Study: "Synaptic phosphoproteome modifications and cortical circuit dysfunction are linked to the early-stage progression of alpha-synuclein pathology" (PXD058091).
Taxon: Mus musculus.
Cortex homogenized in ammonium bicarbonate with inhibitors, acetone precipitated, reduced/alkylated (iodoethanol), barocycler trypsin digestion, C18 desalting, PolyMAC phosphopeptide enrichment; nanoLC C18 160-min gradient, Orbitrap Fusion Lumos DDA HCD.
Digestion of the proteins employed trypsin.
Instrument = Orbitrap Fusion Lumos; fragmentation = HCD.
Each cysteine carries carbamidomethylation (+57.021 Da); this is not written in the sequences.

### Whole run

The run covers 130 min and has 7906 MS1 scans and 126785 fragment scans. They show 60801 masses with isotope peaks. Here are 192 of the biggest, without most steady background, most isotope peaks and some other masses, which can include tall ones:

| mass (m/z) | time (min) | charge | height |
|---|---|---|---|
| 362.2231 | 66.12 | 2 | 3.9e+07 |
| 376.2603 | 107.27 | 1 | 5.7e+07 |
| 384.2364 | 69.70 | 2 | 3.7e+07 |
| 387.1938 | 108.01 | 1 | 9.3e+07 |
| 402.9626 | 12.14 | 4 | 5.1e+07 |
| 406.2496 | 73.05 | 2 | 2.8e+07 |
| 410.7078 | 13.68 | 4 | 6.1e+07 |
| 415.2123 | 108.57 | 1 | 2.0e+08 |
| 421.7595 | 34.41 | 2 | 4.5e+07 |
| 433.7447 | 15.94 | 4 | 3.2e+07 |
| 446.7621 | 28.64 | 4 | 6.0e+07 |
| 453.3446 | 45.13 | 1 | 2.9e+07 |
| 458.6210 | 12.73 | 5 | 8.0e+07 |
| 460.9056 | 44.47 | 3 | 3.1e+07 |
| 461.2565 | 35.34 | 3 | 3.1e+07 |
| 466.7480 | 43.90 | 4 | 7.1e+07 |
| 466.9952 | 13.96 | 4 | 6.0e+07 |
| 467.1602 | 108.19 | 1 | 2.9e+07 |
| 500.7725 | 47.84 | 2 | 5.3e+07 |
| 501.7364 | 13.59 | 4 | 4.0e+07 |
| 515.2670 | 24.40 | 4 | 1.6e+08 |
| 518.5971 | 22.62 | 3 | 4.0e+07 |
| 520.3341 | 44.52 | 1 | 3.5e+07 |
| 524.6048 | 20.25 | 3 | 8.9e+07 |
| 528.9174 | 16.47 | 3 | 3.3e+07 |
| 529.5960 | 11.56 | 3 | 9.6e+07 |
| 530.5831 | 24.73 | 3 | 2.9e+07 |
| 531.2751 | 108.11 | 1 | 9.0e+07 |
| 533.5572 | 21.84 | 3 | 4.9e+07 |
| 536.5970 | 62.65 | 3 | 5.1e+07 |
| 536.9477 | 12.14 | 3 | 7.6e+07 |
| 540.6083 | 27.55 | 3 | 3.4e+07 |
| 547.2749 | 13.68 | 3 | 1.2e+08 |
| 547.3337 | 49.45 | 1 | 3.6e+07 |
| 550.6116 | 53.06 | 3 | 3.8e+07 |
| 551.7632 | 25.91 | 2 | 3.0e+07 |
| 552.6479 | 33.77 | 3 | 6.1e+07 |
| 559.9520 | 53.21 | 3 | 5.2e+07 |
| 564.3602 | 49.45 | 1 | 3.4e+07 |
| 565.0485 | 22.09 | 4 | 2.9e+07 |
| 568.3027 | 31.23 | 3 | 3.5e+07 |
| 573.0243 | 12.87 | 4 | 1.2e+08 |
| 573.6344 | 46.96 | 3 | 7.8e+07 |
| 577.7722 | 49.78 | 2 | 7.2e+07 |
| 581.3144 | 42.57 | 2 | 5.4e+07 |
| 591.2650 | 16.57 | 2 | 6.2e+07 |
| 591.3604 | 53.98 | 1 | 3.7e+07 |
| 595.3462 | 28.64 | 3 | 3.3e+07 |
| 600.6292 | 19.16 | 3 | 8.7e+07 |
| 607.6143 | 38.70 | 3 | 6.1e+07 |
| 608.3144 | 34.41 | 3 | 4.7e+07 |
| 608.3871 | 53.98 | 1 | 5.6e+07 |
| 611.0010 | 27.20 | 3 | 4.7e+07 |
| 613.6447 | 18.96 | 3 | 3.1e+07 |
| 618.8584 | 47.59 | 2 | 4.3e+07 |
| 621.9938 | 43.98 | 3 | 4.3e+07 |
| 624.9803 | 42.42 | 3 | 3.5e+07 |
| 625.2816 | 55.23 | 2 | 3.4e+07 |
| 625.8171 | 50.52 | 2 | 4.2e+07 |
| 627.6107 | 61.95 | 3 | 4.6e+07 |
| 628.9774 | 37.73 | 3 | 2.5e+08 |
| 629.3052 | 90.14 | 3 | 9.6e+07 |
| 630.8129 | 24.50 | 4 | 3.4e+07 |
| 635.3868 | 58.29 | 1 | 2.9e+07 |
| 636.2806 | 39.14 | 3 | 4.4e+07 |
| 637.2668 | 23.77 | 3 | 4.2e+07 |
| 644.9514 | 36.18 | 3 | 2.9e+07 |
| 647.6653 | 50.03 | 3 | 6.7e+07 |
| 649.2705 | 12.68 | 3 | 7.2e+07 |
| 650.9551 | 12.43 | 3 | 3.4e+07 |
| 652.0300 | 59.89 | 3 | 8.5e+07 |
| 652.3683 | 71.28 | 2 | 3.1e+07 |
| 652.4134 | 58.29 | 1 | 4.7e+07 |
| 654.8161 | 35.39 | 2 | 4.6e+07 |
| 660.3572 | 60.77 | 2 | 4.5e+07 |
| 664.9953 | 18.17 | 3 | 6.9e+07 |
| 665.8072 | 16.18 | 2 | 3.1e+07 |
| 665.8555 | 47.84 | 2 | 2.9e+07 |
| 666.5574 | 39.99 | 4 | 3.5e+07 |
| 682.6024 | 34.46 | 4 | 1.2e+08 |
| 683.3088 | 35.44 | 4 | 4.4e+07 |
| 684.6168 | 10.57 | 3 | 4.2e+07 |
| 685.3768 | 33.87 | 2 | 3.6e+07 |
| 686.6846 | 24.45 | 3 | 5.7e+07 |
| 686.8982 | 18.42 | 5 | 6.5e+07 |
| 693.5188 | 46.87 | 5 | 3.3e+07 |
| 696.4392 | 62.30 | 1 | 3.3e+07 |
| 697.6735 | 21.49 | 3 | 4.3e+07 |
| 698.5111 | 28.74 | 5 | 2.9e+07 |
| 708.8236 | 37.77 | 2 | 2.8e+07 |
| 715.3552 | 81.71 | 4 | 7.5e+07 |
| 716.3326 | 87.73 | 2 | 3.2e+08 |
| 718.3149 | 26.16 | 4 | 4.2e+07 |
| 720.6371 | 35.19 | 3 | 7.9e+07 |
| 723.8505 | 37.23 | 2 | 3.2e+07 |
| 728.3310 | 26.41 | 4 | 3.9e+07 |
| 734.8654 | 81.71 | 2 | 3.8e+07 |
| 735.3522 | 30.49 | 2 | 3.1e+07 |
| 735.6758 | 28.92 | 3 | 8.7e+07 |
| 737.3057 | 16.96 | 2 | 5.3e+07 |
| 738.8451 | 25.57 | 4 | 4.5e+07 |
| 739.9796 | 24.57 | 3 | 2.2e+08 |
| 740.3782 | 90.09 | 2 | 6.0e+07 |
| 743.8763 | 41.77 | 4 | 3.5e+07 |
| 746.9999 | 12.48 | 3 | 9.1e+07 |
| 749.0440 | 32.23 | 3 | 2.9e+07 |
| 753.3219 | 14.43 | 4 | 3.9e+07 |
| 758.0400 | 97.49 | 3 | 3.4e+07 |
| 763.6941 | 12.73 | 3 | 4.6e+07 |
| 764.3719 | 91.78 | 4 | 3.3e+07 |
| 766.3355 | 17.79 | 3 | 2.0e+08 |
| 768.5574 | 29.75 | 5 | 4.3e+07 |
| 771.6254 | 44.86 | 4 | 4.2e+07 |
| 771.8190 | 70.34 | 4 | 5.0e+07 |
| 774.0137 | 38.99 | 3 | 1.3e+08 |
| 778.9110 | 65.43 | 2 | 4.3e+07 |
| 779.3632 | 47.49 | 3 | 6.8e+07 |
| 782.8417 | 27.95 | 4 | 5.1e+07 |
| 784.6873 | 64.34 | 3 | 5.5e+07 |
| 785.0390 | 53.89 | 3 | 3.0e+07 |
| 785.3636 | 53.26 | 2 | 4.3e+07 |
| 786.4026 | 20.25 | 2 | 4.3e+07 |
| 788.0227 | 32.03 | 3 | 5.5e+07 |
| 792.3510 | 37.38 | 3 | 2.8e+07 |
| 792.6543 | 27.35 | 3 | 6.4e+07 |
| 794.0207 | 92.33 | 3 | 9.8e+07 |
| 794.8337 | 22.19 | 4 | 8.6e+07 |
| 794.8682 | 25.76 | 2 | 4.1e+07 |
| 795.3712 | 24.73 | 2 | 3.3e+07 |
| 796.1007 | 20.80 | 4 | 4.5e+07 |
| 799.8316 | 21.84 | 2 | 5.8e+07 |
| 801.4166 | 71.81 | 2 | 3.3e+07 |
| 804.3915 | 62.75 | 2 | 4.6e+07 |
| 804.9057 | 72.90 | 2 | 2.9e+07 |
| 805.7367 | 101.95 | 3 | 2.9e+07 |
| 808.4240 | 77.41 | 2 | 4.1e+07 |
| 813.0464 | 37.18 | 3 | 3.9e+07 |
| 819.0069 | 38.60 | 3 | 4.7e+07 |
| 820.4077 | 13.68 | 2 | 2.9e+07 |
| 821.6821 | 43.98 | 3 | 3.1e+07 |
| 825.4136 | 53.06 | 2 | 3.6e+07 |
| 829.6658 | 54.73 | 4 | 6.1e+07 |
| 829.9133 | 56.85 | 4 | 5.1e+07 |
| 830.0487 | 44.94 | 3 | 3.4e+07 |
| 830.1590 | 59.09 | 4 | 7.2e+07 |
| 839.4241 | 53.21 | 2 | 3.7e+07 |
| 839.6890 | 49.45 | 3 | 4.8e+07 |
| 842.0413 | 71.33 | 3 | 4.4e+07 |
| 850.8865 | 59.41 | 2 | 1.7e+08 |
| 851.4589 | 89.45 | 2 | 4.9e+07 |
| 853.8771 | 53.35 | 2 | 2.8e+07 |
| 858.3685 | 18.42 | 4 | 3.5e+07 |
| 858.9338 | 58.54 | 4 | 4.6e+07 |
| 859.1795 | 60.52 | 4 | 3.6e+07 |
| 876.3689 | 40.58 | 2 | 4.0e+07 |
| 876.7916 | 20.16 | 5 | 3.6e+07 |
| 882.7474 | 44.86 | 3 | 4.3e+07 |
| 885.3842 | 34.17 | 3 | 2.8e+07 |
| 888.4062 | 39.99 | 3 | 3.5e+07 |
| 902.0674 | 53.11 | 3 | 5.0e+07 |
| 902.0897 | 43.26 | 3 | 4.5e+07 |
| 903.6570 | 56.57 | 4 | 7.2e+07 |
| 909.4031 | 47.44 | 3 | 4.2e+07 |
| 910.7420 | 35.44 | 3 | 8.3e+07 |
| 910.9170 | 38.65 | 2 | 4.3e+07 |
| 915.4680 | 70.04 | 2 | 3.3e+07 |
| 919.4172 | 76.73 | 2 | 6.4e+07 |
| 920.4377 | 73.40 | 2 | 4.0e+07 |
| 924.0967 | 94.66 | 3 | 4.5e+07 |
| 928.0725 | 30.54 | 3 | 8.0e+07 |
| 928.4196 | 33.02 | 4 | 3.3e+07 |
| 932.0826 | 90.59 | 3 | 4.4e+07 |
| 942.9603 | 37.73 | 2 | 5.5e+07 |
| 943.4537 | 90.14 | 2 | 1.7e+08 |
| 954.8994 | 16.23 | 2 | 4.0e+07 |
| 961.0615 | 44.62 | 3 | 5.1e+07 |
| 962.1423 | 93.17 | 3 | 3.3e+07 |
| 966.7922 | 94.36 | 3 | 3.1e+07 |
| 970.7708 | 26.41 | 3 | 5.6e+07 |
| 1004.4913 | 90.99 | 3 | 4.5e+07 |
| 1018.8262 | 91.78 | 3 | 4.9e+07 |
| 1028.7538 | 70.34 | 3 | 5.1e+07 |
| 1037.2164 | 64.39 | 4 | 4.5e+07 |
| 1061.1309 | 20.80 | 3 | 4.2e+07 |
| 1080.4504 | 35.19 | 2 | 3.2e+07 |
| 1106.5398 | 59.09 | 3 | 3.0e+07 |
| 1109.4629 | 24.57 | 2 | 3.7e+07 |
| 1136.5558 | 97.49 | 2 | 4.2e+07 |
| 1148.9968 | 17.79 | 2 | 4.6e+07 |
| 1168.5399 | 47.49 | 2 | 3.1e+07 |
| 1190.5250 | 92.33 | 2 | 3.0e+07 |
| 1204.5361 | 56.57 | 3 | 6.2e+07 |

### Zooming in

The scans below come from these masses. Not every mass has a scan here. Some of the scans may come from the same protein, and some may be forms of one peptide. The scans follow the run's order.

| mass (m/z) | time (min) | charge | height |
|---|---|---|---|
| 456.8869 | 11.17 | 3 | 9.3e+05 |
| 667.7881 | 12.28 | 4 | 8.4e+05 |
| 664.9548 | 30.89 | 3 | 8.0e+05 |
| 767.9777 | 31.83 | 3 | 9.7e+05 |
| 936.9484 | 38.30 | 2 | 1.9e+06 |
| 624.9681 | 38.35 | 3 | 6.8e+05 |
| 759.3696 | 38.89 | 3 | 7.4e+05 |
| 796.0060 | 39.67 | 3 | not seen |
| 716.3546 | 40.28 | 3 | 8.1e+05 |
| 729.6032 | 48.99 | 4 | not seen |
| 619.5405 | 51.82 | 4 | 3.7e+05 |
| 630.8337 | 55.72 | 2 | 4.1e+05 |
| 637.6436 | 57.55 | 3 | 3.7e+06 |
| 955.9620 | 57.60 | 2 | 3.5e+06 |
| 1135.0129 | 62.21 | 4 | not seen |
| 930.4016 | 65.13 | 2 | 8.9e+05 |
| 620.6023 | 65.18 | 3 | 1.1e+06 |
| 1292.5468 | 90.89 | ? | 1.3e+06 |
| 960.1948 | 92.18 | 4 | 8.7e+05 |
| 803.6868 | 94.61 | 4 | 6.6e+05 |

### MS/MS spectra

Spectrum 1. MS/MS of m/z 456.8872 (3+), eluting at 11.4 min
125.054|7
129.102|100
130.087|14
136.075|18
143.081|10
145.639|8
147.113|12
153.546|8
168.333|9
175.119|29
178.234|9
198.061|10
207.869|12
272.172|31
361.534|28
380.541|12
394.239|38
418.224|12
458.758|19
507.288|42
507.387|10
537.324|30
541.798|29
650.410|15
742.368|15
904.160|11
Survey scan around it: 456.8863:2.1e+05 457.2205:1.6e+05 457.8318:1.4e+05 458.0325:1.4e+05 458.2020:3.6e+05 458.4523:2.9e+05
Leading candidate: STS[Phospho]PEHLHKPR
Confidence: 0.95
Could also be: none close
Explained peaks: 175.119 y1 +R; 272.172 y2 +P; 537.324 y4 +HK; 650.410 y5 +L; 394.239 y6++ +H; 458.758 y7++ +E; 507.288 y8++ +P; 541.798 y9-H3PO4++

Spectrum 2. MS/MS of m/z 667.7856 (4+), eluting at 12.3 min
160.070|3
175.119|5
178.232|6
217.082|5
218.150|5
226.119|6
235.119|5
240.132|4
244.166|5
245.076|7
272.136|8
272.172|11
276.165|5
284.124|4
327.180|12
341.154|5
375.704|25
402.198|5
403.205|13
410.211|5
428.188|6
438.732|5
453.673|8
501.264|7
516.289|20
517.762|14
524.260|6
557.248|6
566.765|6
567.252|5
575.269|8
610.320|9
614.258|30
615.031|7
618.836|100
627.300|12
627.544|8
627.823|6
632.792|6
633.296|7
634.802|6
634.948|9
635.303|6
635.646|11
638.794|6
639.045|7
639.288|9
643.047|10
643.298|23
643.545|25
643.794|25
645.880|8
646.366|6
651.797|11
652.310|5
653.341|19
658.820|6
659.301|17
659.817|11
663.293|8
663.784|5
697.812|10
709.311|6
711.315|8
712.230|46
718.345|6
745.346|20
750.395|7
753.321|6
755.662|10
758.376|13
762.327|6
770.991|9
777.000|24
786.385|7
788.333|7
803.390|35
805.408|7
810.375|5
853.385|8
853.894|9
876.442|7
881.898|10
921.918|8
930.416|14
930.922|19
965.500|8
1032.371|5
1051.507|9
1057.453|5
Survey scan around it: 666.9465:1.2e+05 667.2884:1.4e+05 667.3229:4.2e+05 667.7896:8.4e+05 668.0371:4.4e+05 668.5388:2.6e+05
Leading candidate: RDS[Phospho]SEGPPGSEGDGGGQSKPSSGGGVDK
Confidence: 0.60
Could also be: RDSS[Phospho]EGPPGSEGDGGGQSKPSSGGGVDK - 0.30
Explained peaks for the first candidate: 803.390 y9; 402.198 y9++; 745.346 y17++; 853.385 y19++ +SE; 881.898 y20++ +G; 930.416 y21++ +P; 272.136 b2 +RD; 712.230 b6; 453.673 b8++ +PP; 341.154 b3-H3PO4; 428.188 b4-H3PO4; 614.258 b6-H3PO4; 1032.371 b10-H2O; 284.124 internal-EGP; 853.894 y19++ isotope; 930.922 y21++ isotope

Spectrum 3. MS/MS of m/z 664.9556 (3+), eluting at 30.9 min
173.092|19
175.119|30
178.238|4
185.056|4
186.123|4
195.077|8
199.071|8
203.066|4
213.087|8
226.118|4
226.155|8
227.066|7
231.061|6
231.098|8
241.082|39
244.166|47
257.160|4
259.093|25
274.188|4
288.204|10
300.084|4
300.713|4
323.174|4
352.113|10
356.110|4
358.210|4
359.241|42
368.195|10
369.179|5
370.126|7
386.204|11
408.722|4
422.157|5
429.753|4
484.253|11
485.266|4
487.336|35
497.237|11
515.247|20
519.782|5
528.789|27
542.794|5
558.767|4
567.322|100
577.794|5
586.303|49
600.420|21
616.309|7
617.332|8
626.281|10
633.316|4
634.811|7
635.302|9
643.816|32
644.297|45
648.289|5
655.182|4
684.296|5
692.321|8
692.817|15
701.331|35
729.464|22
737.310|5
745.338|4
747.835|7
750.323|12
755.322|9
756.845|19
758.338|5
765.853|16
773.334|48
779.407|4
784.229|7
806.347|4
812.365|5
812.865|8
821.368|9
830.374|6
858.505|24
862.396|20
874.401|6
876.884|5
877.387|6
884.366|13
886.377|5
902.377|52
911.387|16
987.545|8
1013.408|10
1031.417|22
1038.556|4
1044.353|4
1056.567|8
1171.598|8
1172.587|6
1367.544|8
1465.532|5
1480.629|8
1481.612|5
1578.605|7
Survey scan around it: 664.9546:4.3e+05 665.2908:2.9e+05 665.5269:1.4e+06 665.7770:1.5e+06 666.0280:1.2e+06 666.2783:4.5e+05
Leading candidate: no confident match

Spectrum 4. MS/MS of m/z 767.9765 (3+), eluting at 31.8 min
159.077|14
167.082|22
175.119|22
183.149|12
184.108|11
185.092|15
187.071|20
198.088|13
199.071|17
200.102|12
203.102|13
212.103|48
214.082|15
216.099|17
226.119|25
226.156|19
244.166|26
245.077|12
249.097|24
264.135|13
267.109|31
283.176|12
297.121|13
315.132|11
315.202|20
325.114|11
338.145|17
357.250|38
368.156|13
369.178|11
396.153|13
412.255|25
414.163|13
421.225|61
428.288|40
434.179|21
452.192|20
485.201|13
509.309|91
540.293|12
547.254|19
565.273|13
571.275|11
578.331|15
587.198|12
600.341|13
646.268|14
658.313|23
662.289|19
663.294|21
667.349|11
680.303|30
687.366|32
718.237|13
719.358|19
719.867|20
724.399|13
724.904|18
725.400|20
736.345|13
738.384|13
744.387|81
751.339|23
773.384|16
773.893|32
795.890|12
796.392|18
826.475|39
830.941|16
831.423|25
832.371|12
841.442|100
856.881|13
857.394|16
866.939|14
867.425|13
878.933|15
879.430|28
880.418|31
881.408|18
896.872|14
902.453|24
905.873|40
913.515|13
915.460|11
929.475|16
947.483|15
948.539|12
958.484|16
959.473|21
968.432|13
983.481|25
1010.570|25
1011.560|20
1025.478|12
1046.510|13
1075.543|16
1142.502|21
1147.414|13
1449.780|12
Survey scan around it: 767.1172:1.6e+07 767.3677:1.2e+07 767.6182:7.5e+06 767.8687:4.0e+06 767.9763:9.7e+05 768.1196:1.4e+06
Leading candidate: S[Phospho]GSEDEMKDADESPGSGDAPLK
Confidence: 0.50
Could also be: SGS[Phospho]EDEMKDADESPGSGDAPLK - 0.35; something unlisted - 0.15
Explained peaks for the first candidate: 357.250 y3 +PLK; 428.288 y4 +A; 600.341 y6 +GD; 687.366 y7 +S; 744.387 y8 +G; 841.442 y9 +P; 421.225 y9++; 214.082 b3-H3PO4; 587.198 b6-H3PO4; 718.237 b7-H3PO4; 1147.414 b11-H3PO4; 414.163 internal-PGSGD; 485.201 internal-PGSGDA

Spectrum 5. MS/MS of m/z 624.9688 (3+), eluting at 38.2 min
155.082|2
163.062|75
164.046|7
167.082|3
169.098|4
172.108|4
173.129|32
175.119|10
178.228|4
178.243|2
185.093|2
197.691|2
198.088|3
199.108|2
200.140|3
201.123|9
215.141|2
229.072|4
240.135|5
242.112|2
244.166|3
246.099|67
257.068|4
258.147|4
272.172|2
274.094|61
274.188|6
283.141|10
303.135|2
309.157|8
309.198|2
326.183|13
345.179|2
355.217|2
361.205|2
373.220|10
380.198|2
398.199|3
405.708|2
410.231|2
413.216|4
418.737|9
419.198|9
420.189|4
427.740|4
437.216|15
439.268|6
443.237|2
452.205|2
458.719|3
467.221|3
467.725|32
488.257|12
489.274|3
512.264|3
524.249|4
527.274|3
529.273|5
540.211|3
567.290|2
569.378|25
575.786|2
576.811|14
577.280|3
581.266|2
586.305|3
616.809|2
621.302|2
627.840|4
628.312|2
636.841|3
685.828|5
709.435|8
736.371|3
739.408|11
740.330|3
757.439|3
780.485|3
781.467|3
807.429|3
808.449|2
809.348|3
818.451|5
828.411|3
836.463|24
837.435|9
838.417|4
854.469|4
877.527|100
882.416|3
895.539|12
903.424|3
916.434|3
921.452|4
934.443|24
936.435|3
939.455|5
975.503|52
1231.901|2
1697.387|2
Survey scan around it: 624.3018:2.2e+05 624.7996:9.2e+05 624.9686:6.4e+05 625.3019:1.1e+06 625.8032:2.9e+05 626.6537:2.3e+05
Leading candidate: SIGSASPGPGQPPLSS[Phospho]PTR
Confidence: 0.90
Could also be: SIGSASPGPGQPPLS[Phospho]SPTR - 0.05
Explained peaks for the first candidate: 175.119 y1 +R; 373.220 y3 +PT; 740.330 y6 +LSS[Phospho]; 419.198 y7++ +P; 934.443 y8 +P; 467.725 y8++; 685.828 y13++; 201.123 b2 +SI; 258.147 b3 +G; 345.179 b4 +S; 939.455 b11; 529.273 y5-H3PO4; 739.408 y7-H3PO4; 836.463 y8-H3PO4; 916.434 y8-H2O; 418.737 y8-H3PO4++; 458.719 y8-H2O++; 636.841 y13-H3PO4++; 240.135 b3-H2O; 398.199 b5-H2O; 736.371 b9-H2O; 921.452 b11-H2O; 173.129 a2; 242.112 internal-SPG; 283.141 internal-PGQ; 309.157 internal-PGPG; 437.216 internal-PGPGQ

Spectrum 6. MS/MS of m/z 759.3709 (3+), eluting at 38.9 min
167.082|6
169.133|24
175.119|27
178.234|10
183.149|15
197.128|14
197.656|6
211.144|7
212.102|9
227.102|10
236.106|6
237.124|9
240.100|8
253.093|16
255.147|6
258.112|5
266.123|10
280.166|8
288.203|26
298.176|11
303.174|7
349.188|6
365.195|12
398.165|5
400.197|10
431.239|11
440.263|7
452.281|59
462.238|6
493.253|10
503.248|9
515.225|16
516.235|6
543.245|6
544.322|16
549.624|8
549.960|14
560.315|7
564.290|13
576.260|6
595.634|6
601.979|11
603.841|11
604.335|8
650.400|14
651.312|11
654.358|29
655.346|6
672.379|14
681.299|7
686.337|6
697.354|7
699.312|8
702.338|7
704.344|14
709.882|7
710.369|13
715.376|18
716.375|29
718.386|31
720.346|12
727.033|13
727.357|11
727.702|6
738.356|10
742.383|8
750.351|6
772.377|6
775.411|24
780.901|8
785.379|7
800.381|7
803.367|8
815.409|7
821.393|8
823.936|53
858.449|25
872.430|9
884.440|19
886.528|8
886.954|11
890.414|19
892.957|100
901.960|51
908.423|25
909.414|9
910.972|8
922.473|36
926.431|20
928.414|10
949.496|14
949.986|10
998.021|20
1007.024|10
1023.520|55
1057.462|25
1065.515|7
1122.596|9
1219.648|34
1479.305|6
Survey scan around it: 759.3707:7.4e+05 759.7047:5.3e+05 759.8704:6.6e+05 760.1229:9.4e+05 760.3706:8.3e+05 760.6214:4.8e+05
Leading candidate: VYHDPSTQEPVTYSQLQQR
Confidence: 0.99
Could also be: none close
Explained peaks: 175.119 y1 +R; 303.174 y2 +Q; 431.239 y3 +Q; 544.322 y4 +L; 672.379 y5 +Q; 922.473 y7 +YS; 1023.520 y8 +T; 1122.596 y9 +V; 1219.648 y10 +P; 400.197 b3 +VYH; 515.225 b4 +D; 258.112 b4++; 699.312 b6 +PS; 928.414 b8 +TQ; 1057.462 b9 +E; 655.346 y5-NH3; 742.383 y6-NH3; 780.901 y13-NH3++; 872.430 y15-H2O++; 681.299 b6-H2O; 750.351 b13-H2O++; 280.166 internal-PVT-H2O; 298.176 internal-PVT; 543.245 internal-PSTQE

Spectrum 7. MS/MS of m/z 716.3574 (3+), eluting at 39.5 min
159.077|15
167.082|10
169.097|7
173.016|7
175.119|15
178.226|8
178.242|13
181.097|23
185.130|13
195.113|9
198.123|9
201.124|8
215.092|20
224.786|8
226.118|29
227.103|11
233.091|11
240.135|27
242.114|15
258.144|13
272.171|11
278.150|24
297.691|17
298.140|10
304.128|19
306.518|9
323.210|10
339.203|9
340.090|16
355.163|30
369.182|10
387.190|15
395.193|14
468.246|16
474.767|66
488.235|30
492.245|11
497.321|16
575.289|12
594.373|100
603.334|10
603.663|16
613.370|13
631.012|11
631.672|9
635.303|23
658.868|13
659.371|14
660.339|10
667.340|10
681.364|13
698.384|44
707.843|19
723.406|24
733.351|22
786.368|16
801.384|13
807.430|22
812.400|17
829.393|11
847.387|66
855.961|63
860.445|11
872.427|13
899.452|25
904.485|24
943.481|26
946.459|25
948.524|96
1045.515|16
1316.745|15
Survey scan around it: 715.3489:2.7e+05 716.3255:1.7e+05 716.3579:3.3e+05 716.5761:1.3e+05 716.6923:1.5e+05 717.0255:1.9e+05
Leading candidate: SAT[Phospho]PPPAEPASLPQEPPKPR
Confidence: 0.80
Could also be: S[Phospho]ATPPPAEPASLPQEPPKPR - 0.15
Explained peaks for the first candidate: 175.119 y1 +R; 272.171 y2 +P; 497.321 y4 +PK; 594.373 y5 +P; 297.691 y5++; 723.406 y6 +E; 948.524 y8 +PQ; 474.767 y8++; 1316.745 y12; 658.868 y12++; 807.430 y15++ +PAE; 855.961 y16++ +P; 904.485 y17++ +P; 159.077 b2 +SA; 340.090 b3 +T[Phospho]; 242.114 b3-H3PO4; 733.351 b8-H3PO4; 298.140 internal-PAE; 323.210 internal-PPK; 339.203 internal-LPQ; 355.163 internal-PQE; 395.193 internal-PPAE; 468.246 internal-LPQE; 492.245 internal-PPPAE; 659.371 y12++ isotope

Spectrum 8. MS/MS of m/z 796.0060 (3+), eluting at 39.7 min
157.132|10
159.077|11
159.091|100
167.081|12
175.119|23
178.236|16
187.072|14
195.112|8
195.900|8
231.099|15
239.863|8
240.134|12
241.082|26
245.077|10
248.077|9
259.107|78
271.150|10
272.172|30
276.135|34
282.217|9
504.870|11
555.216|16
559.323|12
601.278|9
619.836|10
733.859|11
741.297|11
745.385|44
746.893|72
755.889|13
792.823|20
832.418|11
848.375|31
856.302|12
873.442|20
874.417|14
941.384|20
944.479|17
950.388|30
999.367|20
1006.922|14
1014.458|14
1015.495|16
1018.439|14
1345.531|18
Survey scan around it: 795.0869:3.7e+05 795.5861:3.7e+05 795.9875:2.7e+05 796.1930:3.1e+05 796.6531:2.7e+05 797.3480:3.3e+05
Leading candidate: RNS[Phospho]TMGEQEEEAAQGESSLPR
Confidence: 0.60
Could also be: RNST[Phospho]MGEQEEEAAQGESSLPR - 0.30
Explained peaks for the first candidate: 175.119 y1 +R; 272.172 y2 +P; 559.323 y5 +SSL; 745.385 y7 +GE; 873.442 y8 +Q; 944.479 y9 +A; 271.150 b2 +RN; 856.302 b7

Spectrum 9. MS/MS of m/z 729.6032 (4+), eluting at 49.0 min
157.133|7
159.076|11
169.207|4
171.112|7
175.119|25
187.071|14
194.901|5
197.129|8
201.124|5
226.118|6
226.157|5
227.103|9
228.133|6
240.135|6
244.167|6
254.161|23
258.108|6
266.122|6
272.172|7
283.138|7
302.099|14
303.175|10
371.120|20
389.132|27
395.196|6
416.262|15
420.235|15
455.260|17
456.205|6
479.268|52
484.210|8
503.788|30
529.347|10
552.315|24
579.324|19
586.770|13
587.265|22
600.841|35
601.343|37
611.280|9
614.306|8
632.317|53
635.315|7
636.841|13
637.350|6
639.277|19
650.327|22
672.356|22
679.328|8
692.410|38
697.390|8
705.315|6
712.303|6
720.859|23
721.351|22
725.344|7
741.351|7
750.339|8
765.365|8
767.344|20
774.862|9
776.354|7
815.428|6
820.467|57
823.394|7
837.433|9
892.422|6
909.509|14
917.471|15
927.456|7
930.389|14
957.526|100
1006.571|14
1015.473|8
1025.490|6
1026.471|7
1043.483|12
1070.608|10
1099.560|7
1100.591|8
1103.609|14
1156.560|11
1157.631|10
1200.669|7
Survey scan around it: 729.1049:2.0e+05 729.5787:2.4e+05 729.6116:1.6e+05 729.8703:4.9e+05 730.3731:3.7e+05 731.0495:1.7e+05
Leading candidate: S[Phospho]KGSLEITESQSADAEPPPPPKPDLSR as its M+2 isotope
Confidence: 0.65
Could also be: SKGS[Phospho]LEITESQSADAEPPPPPKPDLSR as its M+2 isotope - 0.25
Explained peaks for the first candidate: 175.119 y1 +R; 909.509 y8; 455.260 y8++; 1006.571 y9 +P; 503.788 y9++; 1103.609 y10 +P; 552.315 y10++; 1200.669 y11 +P; 600.841 y11++; 837.433 y16++; 776.354 b22+++; 228.133 b5-H3PO4++; 697.390 b7-H3PO4; 601.343 y11++ isotope

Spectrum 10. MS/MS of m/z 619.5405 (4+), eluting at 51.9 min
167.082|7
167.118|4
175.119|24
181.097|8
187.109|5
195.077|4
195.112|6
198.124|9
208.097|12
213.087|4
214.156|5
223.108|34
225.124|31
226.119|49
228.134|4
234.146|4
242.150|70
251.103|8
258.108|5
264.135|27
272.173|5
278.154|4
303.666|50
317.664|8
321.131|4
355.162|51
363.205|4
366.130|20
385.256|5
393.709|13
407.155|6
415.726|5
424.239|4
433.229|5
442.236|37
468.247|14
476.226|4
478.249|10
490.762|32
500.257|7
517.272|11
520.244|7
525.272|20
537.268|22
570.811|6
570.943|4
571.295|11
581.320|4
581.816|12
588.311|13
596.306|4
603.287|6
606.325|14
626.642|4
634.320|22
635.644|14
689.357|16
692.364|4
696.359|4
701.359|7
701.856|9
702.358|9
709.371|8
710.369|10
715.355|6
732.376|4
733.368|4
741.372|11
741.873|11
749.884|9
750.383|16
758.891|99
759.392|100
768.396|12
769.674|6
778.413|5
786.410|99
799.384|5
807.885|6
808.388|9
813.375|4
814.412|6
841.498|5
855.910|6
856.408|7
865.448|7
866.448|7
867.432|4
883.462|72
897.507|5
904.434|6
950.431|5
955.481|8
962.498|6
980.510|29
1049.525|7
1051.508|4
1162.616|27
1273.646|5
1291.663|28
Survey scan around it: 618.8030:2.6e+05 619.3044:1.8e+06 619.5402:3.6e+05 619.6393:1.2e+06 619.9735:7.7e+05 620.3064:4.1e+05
Leading candidate: unidentified

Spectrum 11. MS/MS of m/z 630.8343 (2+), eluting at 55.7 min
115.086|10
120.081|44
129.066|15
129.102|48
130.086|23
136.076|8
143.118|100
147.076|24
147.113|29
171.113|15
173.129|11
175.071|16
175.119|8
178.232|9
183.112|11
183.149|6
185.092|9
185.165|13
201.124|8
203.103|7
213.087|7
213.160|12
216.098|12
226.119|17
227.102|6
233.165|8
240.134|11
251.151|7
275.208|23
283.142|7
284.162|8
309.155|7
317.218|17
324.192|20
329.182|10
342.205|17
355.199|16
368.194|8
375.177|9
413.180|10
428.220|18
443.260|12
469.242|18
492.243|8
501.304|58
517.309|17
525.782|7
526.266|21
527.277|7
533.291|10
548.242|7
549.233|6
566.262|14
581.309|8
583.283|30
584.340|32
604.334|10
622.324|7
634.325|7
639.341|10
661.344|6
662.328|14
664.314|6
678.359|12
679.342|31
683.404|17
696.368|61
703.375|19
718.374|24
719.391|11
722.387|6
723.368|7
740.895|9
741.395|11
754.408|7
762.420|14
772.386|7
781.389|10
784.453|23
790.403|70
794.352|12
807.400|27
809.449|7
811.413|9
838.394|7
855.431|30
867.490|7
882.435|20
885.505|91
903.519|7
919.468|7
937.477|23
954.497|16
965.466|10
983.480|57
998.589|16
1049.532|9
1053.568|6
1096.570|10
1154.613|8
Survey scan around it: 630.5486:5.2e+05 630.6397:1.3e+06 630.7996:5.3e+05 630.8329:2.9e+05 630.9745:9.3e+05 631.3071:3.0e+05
Leading candidate: [Gln->pyro-Glu]-QVLFSADDRVK
Confidence: 0.99
Could also be: none close
Explained peaks: 147.113 y1 +K; 517.309 y4 +DRV; 703.375 y6 +AD; 790.403 y7 +S; 937.477 y8 +F; 469.242 y8++; 525.782 y9++ +L; 324.192 b3 +[Gln->pyro-Glu]-QVL; 129.102 y1-H2O; 130.086 y1-NH3; 919.468 y8-H2O; 183.112 a2; 622.324 precursor-NH3++; 120.081 immonium F

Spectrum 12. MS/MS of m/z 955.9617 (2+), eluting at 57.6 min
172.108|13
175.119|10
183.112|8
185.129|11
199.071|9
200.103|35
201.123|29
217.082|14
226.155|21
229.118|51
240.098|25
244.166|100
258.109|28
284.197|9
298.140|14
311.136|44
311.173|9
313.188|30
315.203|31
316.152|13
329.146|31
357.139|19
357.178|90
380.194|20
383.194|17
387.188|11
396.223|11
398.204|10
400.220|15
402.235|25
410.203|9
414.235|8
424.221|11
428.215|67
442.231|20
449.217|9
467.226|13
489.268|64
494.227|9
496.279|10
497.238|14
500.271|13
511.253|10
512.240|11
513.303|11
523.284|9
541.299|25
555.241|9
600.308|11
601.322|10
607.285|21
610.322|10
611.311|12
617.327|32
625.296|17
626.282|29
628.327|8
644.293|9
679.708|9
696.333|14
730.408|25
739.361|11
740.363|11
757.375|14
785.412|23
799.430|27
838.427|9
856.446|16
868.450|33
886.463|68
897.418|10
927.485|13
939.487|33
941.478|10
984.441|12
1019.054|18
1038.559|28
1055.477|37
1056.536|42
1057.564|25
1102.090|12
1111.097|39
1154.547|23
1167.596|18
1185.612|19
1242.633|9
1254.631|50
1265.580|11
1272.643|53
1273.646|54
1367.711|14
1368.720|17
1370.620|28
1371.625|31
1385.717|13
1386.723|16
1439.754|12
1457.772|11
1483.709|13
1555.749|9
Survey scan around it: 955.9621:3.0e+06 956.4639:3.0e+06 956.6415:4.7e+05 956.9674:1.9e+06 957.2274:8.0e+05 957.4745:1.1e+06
Leading candidate: VEQALSEVASS[Phospho]LQSSAPK
Confidence: 0.98
Could also be: none close
Explained peaks: 244.166 y2 +PK; 315.203 y3 +A; 402.235 y4 +S; 489.268 y5 +S; 617.327 y6 +Q; 730.408 y7 +L; 897.418 y8 +S[Phospho]; 984.441 y9 +S; 1055.477 y10 +A; 1154.547 y11 +V; 1370.620 y13 +SE; 1483.709 y14 +L; 229.118 b2 +VE; 357.178 b3 +Q; 428.215 b4 +A; 541.299 b5 +L; 628.327 b6 +S; 757.375 b7 +E; 856.446 b8 +V; 927.485 b9 +A; 226.155 y2-H2O; 799.430 y8-H3PO4; 886.463 y9-H3PO4; 1185.612 y12-H3PO4; 1265.580 y12-H2O; 1272.643 y13-H3PO4; 1385.717 y14-H3PO4; 410.203 b4-H2O; 523.284 b5-H2O; 610.322 b6-H2O; 611.311 b6-NH3; 739.361 b7-H2O; 838.427 b8-H2O; 201.123 a2; 400.220 a4; 513.303 a5; 172.108 internal-QA-CO; 185.129 internal-AL; 199.071 internal-SE-H2O; 200.103 internal-QA; 217.082 internal-SE; 240.098 internal-EQ-H2O; 258.109 internal-EQ; 298.140 internal-SEV-H2O; 311.136 internal-EQA-H2O; 313.188 internal-QAL; 316.152 internal-SEV; 329.146 internal-EQA; 387.188 internal-SEVA; 442.231 internal-EQAL; 1273.646 y13-H3PO4 isotope; 1371.625 y13 isotope; 1386.723 y14-H3PO4 isotope

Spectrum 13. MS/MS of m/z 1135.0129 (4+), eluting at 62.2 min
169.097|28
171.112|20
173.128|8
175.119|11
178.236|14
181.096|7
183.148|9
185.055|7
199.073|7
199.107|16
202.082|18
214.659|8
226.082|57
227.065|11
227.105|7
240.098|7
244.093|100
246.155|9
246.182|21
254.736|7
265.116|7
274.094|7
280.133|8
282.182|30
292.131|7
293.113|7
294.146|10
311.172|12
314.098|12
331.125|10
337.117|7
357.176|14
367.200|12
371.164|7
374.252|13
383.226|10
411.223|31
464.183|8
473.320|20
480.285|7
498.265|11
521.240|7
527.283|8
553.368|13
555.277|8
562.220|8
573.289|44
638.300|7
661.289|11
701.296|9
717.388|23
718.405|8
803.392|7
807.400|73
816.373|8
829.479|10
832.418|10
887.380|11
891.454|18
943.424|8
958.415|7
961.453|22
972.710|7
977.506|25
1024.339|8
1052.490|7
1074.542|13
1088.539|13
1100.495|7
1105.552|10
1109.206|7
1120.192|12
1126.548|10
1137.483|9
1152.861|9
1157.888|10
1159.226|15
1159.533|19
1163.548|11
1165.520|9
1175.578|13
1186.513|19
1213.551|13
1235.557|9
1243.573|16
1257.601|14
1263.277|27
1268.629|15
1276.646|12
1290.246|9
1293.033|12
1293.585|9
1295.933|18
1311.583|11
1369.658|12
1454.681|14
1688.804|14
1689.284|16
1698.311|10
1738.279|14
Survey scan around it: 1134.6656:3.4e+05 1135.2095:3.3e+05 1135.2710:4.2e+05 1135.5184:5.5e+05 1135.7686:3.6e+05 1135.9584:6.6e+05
Leading candidate: ENIPTPALEPQTTVIHNPDGNKES[Phospho]TES[Phospho]SNTTIEDEDVKAR
Confidence: 0.25
Could also be: ENIPTPALEPQTTVIHNPDGNKES[Phospho]TESS[Phospho]NTTIEDEDVKAR - 0.15; ENIPTPALEPQTTVIHNPDGNKEST[Phospho]ES[Phospho]SNTTIEDEDVKAR - 0.15; ENIPTPALEPQTTVIHNPDGNKEST[Phospho]ESS[Phospho]NTTIEDEDVKAR - 0.10; something unlisted - 0.35
Explained peaks for the first candidate: 175.119 y1 +R; 246.155 y2 +A; 374.252 y3 +K; 473.320 y4 +V; 717.388 y6 +ED; 832.418 y7 +D; 961.453 y8 +E; 1074.542 y9 +I; 1175.578 y10 +T; 1276.646 y11 +T; 887.380 y15++; 1293.033 y22++; 1738.279 y30++; 1295.933 y34+++; 244.093 b2 +EN; 357.176 b3 +I; 555.277 b5 +PT; 1186.513 y21-H3PO4++; 1689.284 y30-H3PO4++; 226.082 b2-H2O; 227.065 b2-NH3; 527.283 a5; 282.182 internal-PAL; 367.200 internal-PTPA; 383.226 internal-TPAL; 411.223 internal-PALE; 480.285 internal-PTPAL

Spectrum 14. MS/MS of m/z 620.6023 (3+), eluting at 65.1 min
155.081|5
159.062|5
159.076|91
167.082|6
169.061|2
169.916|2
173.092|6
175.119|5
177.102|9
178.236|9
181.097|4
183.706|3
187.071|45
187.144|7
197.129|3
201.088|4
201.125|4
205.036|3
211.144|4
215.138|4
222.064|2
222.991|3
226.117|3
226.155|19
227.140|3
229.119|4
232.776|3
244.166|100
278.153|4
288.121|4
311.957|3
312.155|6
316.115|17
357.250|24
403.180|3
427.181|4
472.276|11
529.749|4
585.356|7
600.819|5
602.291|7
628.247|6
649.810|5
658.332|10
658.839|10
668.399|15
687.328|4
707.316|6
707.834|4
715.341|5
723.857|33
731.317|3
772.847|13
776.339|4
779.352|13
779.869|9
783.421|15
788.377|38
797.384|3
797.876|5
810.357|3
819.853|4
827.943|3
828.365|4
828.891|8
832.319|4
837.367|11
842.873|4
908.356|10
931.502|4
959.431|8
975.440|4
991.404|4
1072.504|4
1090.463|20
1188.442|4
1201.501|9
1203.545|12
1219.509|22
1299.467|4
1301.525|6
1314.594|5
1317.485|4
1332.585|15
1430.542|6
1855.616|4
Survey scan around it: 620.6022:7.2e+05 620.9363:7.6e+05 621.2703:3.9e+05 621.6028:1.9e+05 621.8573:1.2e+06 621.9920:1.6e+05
Leading candidate: DAEMDRNFDT[Phospho]LDLPK
Confidence: 0.99
Could also be: none close
Explained peaks: 244.166 y2 +PK; 357.250 y3 +L; 472.276 y4 +D; 585.356 y5 +L; 649.810 y10++; 707.316 y11++ +D; 772.847 y12++ +M; 837.367 y13++ +E; 187.071 b2 +DA; 316.115 b3 +E; 832.319 b7; 226.155 y2-H2O; 227.140 y2-NH3; 668.399 y6-H3PO4; 783.421 y7-H3PO4; 600.819 y10-H3PO4++; 658.332 y11-H3PO4++; 723.857 y12-H3PO4++; 788.377 y13-H3PO4++; 828.365 y13-H2O++; 169.061 b2-H2O; 159.076 a2; 288.121 a3; 173.092 internal-AE-CO; 201.088 internal-AE; 201.125 internal-LD-CO; 211.144 internal-LP; 229.119 internal-LD; 658.839 y11-H3PO4++ isotope

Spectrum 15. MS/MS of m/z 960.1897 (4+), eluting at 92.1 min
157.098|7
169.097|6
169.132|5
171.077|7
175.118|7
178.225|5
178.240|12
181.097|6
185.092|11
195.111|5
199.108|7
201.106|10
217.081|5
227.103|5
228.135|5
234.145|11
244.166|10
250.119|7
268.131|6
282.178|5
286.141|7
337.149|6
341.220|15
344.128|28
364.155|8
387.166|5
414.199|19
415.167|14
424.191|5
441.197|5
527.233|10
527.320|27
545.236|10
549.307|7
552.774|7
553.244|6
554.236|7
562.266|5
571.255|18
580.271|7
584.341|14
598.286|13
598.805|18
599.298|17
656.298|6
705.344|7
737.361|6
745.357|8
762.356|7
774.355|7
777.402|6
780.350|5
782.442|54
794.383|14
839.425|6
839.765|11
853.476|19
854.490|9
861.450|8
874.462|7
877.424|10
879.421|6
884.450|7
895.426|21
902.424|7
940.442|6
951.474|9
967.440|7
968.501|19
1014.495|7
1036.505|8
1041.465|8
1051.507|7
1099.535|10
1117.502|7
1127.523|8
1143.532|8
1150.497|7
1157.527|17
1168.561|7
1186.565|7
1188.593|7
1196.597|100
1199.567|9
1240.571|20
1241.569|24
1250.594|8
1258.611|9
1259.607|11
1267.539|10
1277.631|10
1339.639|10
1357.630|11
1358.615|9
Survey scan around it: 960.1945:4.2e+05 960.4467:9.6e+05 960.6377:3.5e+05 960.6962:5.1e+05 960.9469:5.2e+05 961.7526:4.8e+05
Leading candidate: TSPSSFPS[Phospho]PSTQPPGPSWTATFDTVPMDAPTGPPVSK as its M+1 isotope
Confidence: 0.30
Could also be: TS[Phospho]PSSFPSPSTQPPGPSWTATFDTVPMDAPTGPPVSK as its M+1 isotope - 0.25; TSPSS[Phospho]FPSPSTQPPGPSWTATFDTVPMDAPTGPPVSK as its M+1 isotope - 0.05; TSPS[Phospho]SFPSPSTQPPGPSWTATFDTVPMDAPTGPPVSK as its M+1 isotope - 0.05; something unlisted - 0.35
Explained peaks for the first candidate: 234.145 y2 +SK; 527.320 y5 +PPV; 584.341 y6 +G; 782.442 y8 +PT; 853.476 y9 +A; 968.501 y10 +D; 1099.535 y11 +M; 1196.597 y12 +P; 598.805 y12++; 286.141 b3 +TSP; 951.474 y10-NH3; 171.077 b2-H2O; 268.131 b3-H2O; 344.128 internal-PMD; 414.199 internal-PSTQ; 415.167 internal-PMDA; 549.307 internal-PTGPPV

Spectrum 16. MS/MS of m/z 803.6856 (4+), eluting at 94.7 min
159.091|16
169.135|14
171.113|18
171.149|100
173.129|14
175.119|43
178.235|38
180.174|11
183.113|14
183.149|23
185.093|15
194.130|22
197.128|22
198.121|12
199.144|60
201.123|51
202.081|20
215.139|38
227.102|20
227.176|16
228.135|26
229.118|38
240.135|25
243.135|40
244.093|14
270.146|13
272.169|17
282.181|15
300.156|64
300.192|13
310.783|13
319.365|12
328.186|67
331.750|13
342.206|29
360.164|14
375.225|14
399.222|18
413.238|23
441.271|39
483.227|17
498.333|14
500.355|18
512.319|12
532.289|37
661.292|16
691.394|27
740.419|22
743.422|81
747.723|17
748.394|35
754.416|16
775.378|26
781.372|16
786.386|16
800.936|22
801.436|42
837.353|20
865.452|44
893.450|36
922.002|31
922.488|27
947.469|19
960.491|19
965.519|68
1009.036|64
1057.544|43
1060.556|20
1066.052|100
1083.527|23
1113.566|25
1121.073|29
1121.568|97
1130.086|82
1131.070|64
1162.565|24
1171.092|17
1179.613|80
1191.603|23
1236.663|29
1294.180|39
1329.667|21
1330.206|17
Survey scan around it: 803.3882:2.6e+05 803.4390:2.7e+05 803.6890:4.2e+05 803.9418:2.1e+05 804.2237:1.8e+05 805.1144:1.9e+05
Leading candidate: VVELLADIVQNSSLEDSQIEKERDVILR as its M+1 isotope
Confidence: 0.85
Could also be: something unlisted - 0.15
Explained peaks: 175.119 y1 +R; 500.355 y4 +VIL; 743.422 y12++; 800.936 y13++ +D; 865.452 y14++ +E; 922.002 y15++ +L; 965.519 y16++ +S; 1009.036 y17++ +S; 1066.052 y18++ +N; 1130.086 y19++ +Q; 1179.613 y20++ +V; 199.144 b2 +VV; 328.186 b3 +E; 441.271 b4 +L; 740.419 b7 +LAD; 691.394 y11-NH3++; 1057.544 y18-NH3++; 1121.073 y19-H2O++; 1121.568 y19-NH3++; 171.149 a2; 300.192 a3; 173.129 internal-SL-CO; 183.113 internal-SL-H2O; 201.123 internal-SL; 202.081 internal-NS; 215.139 internal-EL-CO; 227.176 internal-LL; 228.135 internal-VQ; 229.118 internal-VE; 243.135 internal-EL; 300.156 internal-LAD; 399.222 internal-ADIV; 413.238 internal-LLAD; 801.436 y13++ isotope

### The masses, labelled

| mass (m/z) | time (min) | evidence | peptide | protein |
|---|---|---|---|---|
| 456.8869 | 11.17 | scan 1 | STS[Phospho]PEHLHKPR | Ccdc85a |
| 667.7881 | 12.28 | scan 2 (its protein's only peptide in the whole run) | RDS[Phospho]SEGPPGSEGDGGGQSKPSSGGGVDK (site uncertain) | Snrk (rests on one peptide) |
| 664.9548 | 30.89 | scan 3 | no label | - |
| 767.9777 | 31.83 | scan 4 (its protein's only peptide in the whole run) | S[Phospho]GSEDEMKDADESPGSGDAPLK (site uncertain) | Clgn (rests on one peptide) |
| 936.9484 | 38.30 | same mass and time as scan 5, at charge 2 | SIGSASPGPGQPPLSS[Phospho]PTR (site uncertain) | Zdhhc5 |
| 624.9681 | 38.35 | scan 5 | SIGSASPGPGQPPLSS[Phospho]PTR (site uncertain) | Zdhhc5 |
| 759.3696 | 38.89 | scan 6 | VYHDPSTQEPVTYSQLQQR | Plec |
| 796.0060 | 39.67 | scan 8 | RNS[Phospho]TMGEQEEEAAQGESSLPR (site uncertain) | Pcnx3 |
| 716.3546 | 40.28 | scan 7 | SAT[Phospho]PPPAEPASLPQEPPKPR (site uncertain) | a variant or close relative of G3bp2 |
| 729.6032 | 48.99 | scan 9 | S[Phospho]KGSLEITESQSADAEPPPPPKPDLSR as its M+2 isotope (site uncertain) | Zdhhc5 |
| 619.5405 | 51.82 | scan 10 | no label | - |
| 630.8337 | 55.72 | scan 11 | [Gln->pyro-Glu]-QVLFSADDRVK | Aldoc |
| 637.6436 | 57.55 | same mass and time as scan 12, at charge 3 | VEQALSEVASS[Phospho]LQSSAPK | Ttc7b |
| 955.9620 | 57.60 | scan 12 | VEQALSEVASS[Phospho]LQSSAPK | Ttc7b |
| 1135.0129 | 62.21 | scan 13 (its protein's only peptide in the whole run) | ENIPTPALEPQTTVIHNPDGNKES[Phospho]TES[Phospho]SNTTIEDEDVKAR (only a guess) | Camk2d, if the peptide is right (rests on one peptide) |
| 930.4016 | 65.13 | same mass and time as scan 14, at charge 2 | DAEMDRNFDT[Phospho]LDLPK | Arvcf |
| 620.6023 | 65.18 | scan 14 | DAEMDRNFDT[Phospho]LDLPK | Arvcf |
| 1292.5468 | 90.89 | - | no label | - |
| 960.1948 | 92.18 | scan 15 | TSPSSFPS[Phospho]PSTQPPGPSWTATFDTVPMDAPTGPPVSK as its M+1 isotope (only a guess) | Ppp6r1, if the peptide is right |
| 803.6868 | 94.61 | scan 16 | VVELLADIVQNSSLEDSQIEKERDVILR as its M+1 isotope | Uqcrc1 |

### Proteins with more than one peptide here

- Scans 5 and 9: 2 peptides of Palmitoyltransferase ZDHHC5 (Zdhhc5, Q8VDZ4). These scans cover residues 296-322 and 679-697 of its 715 residues.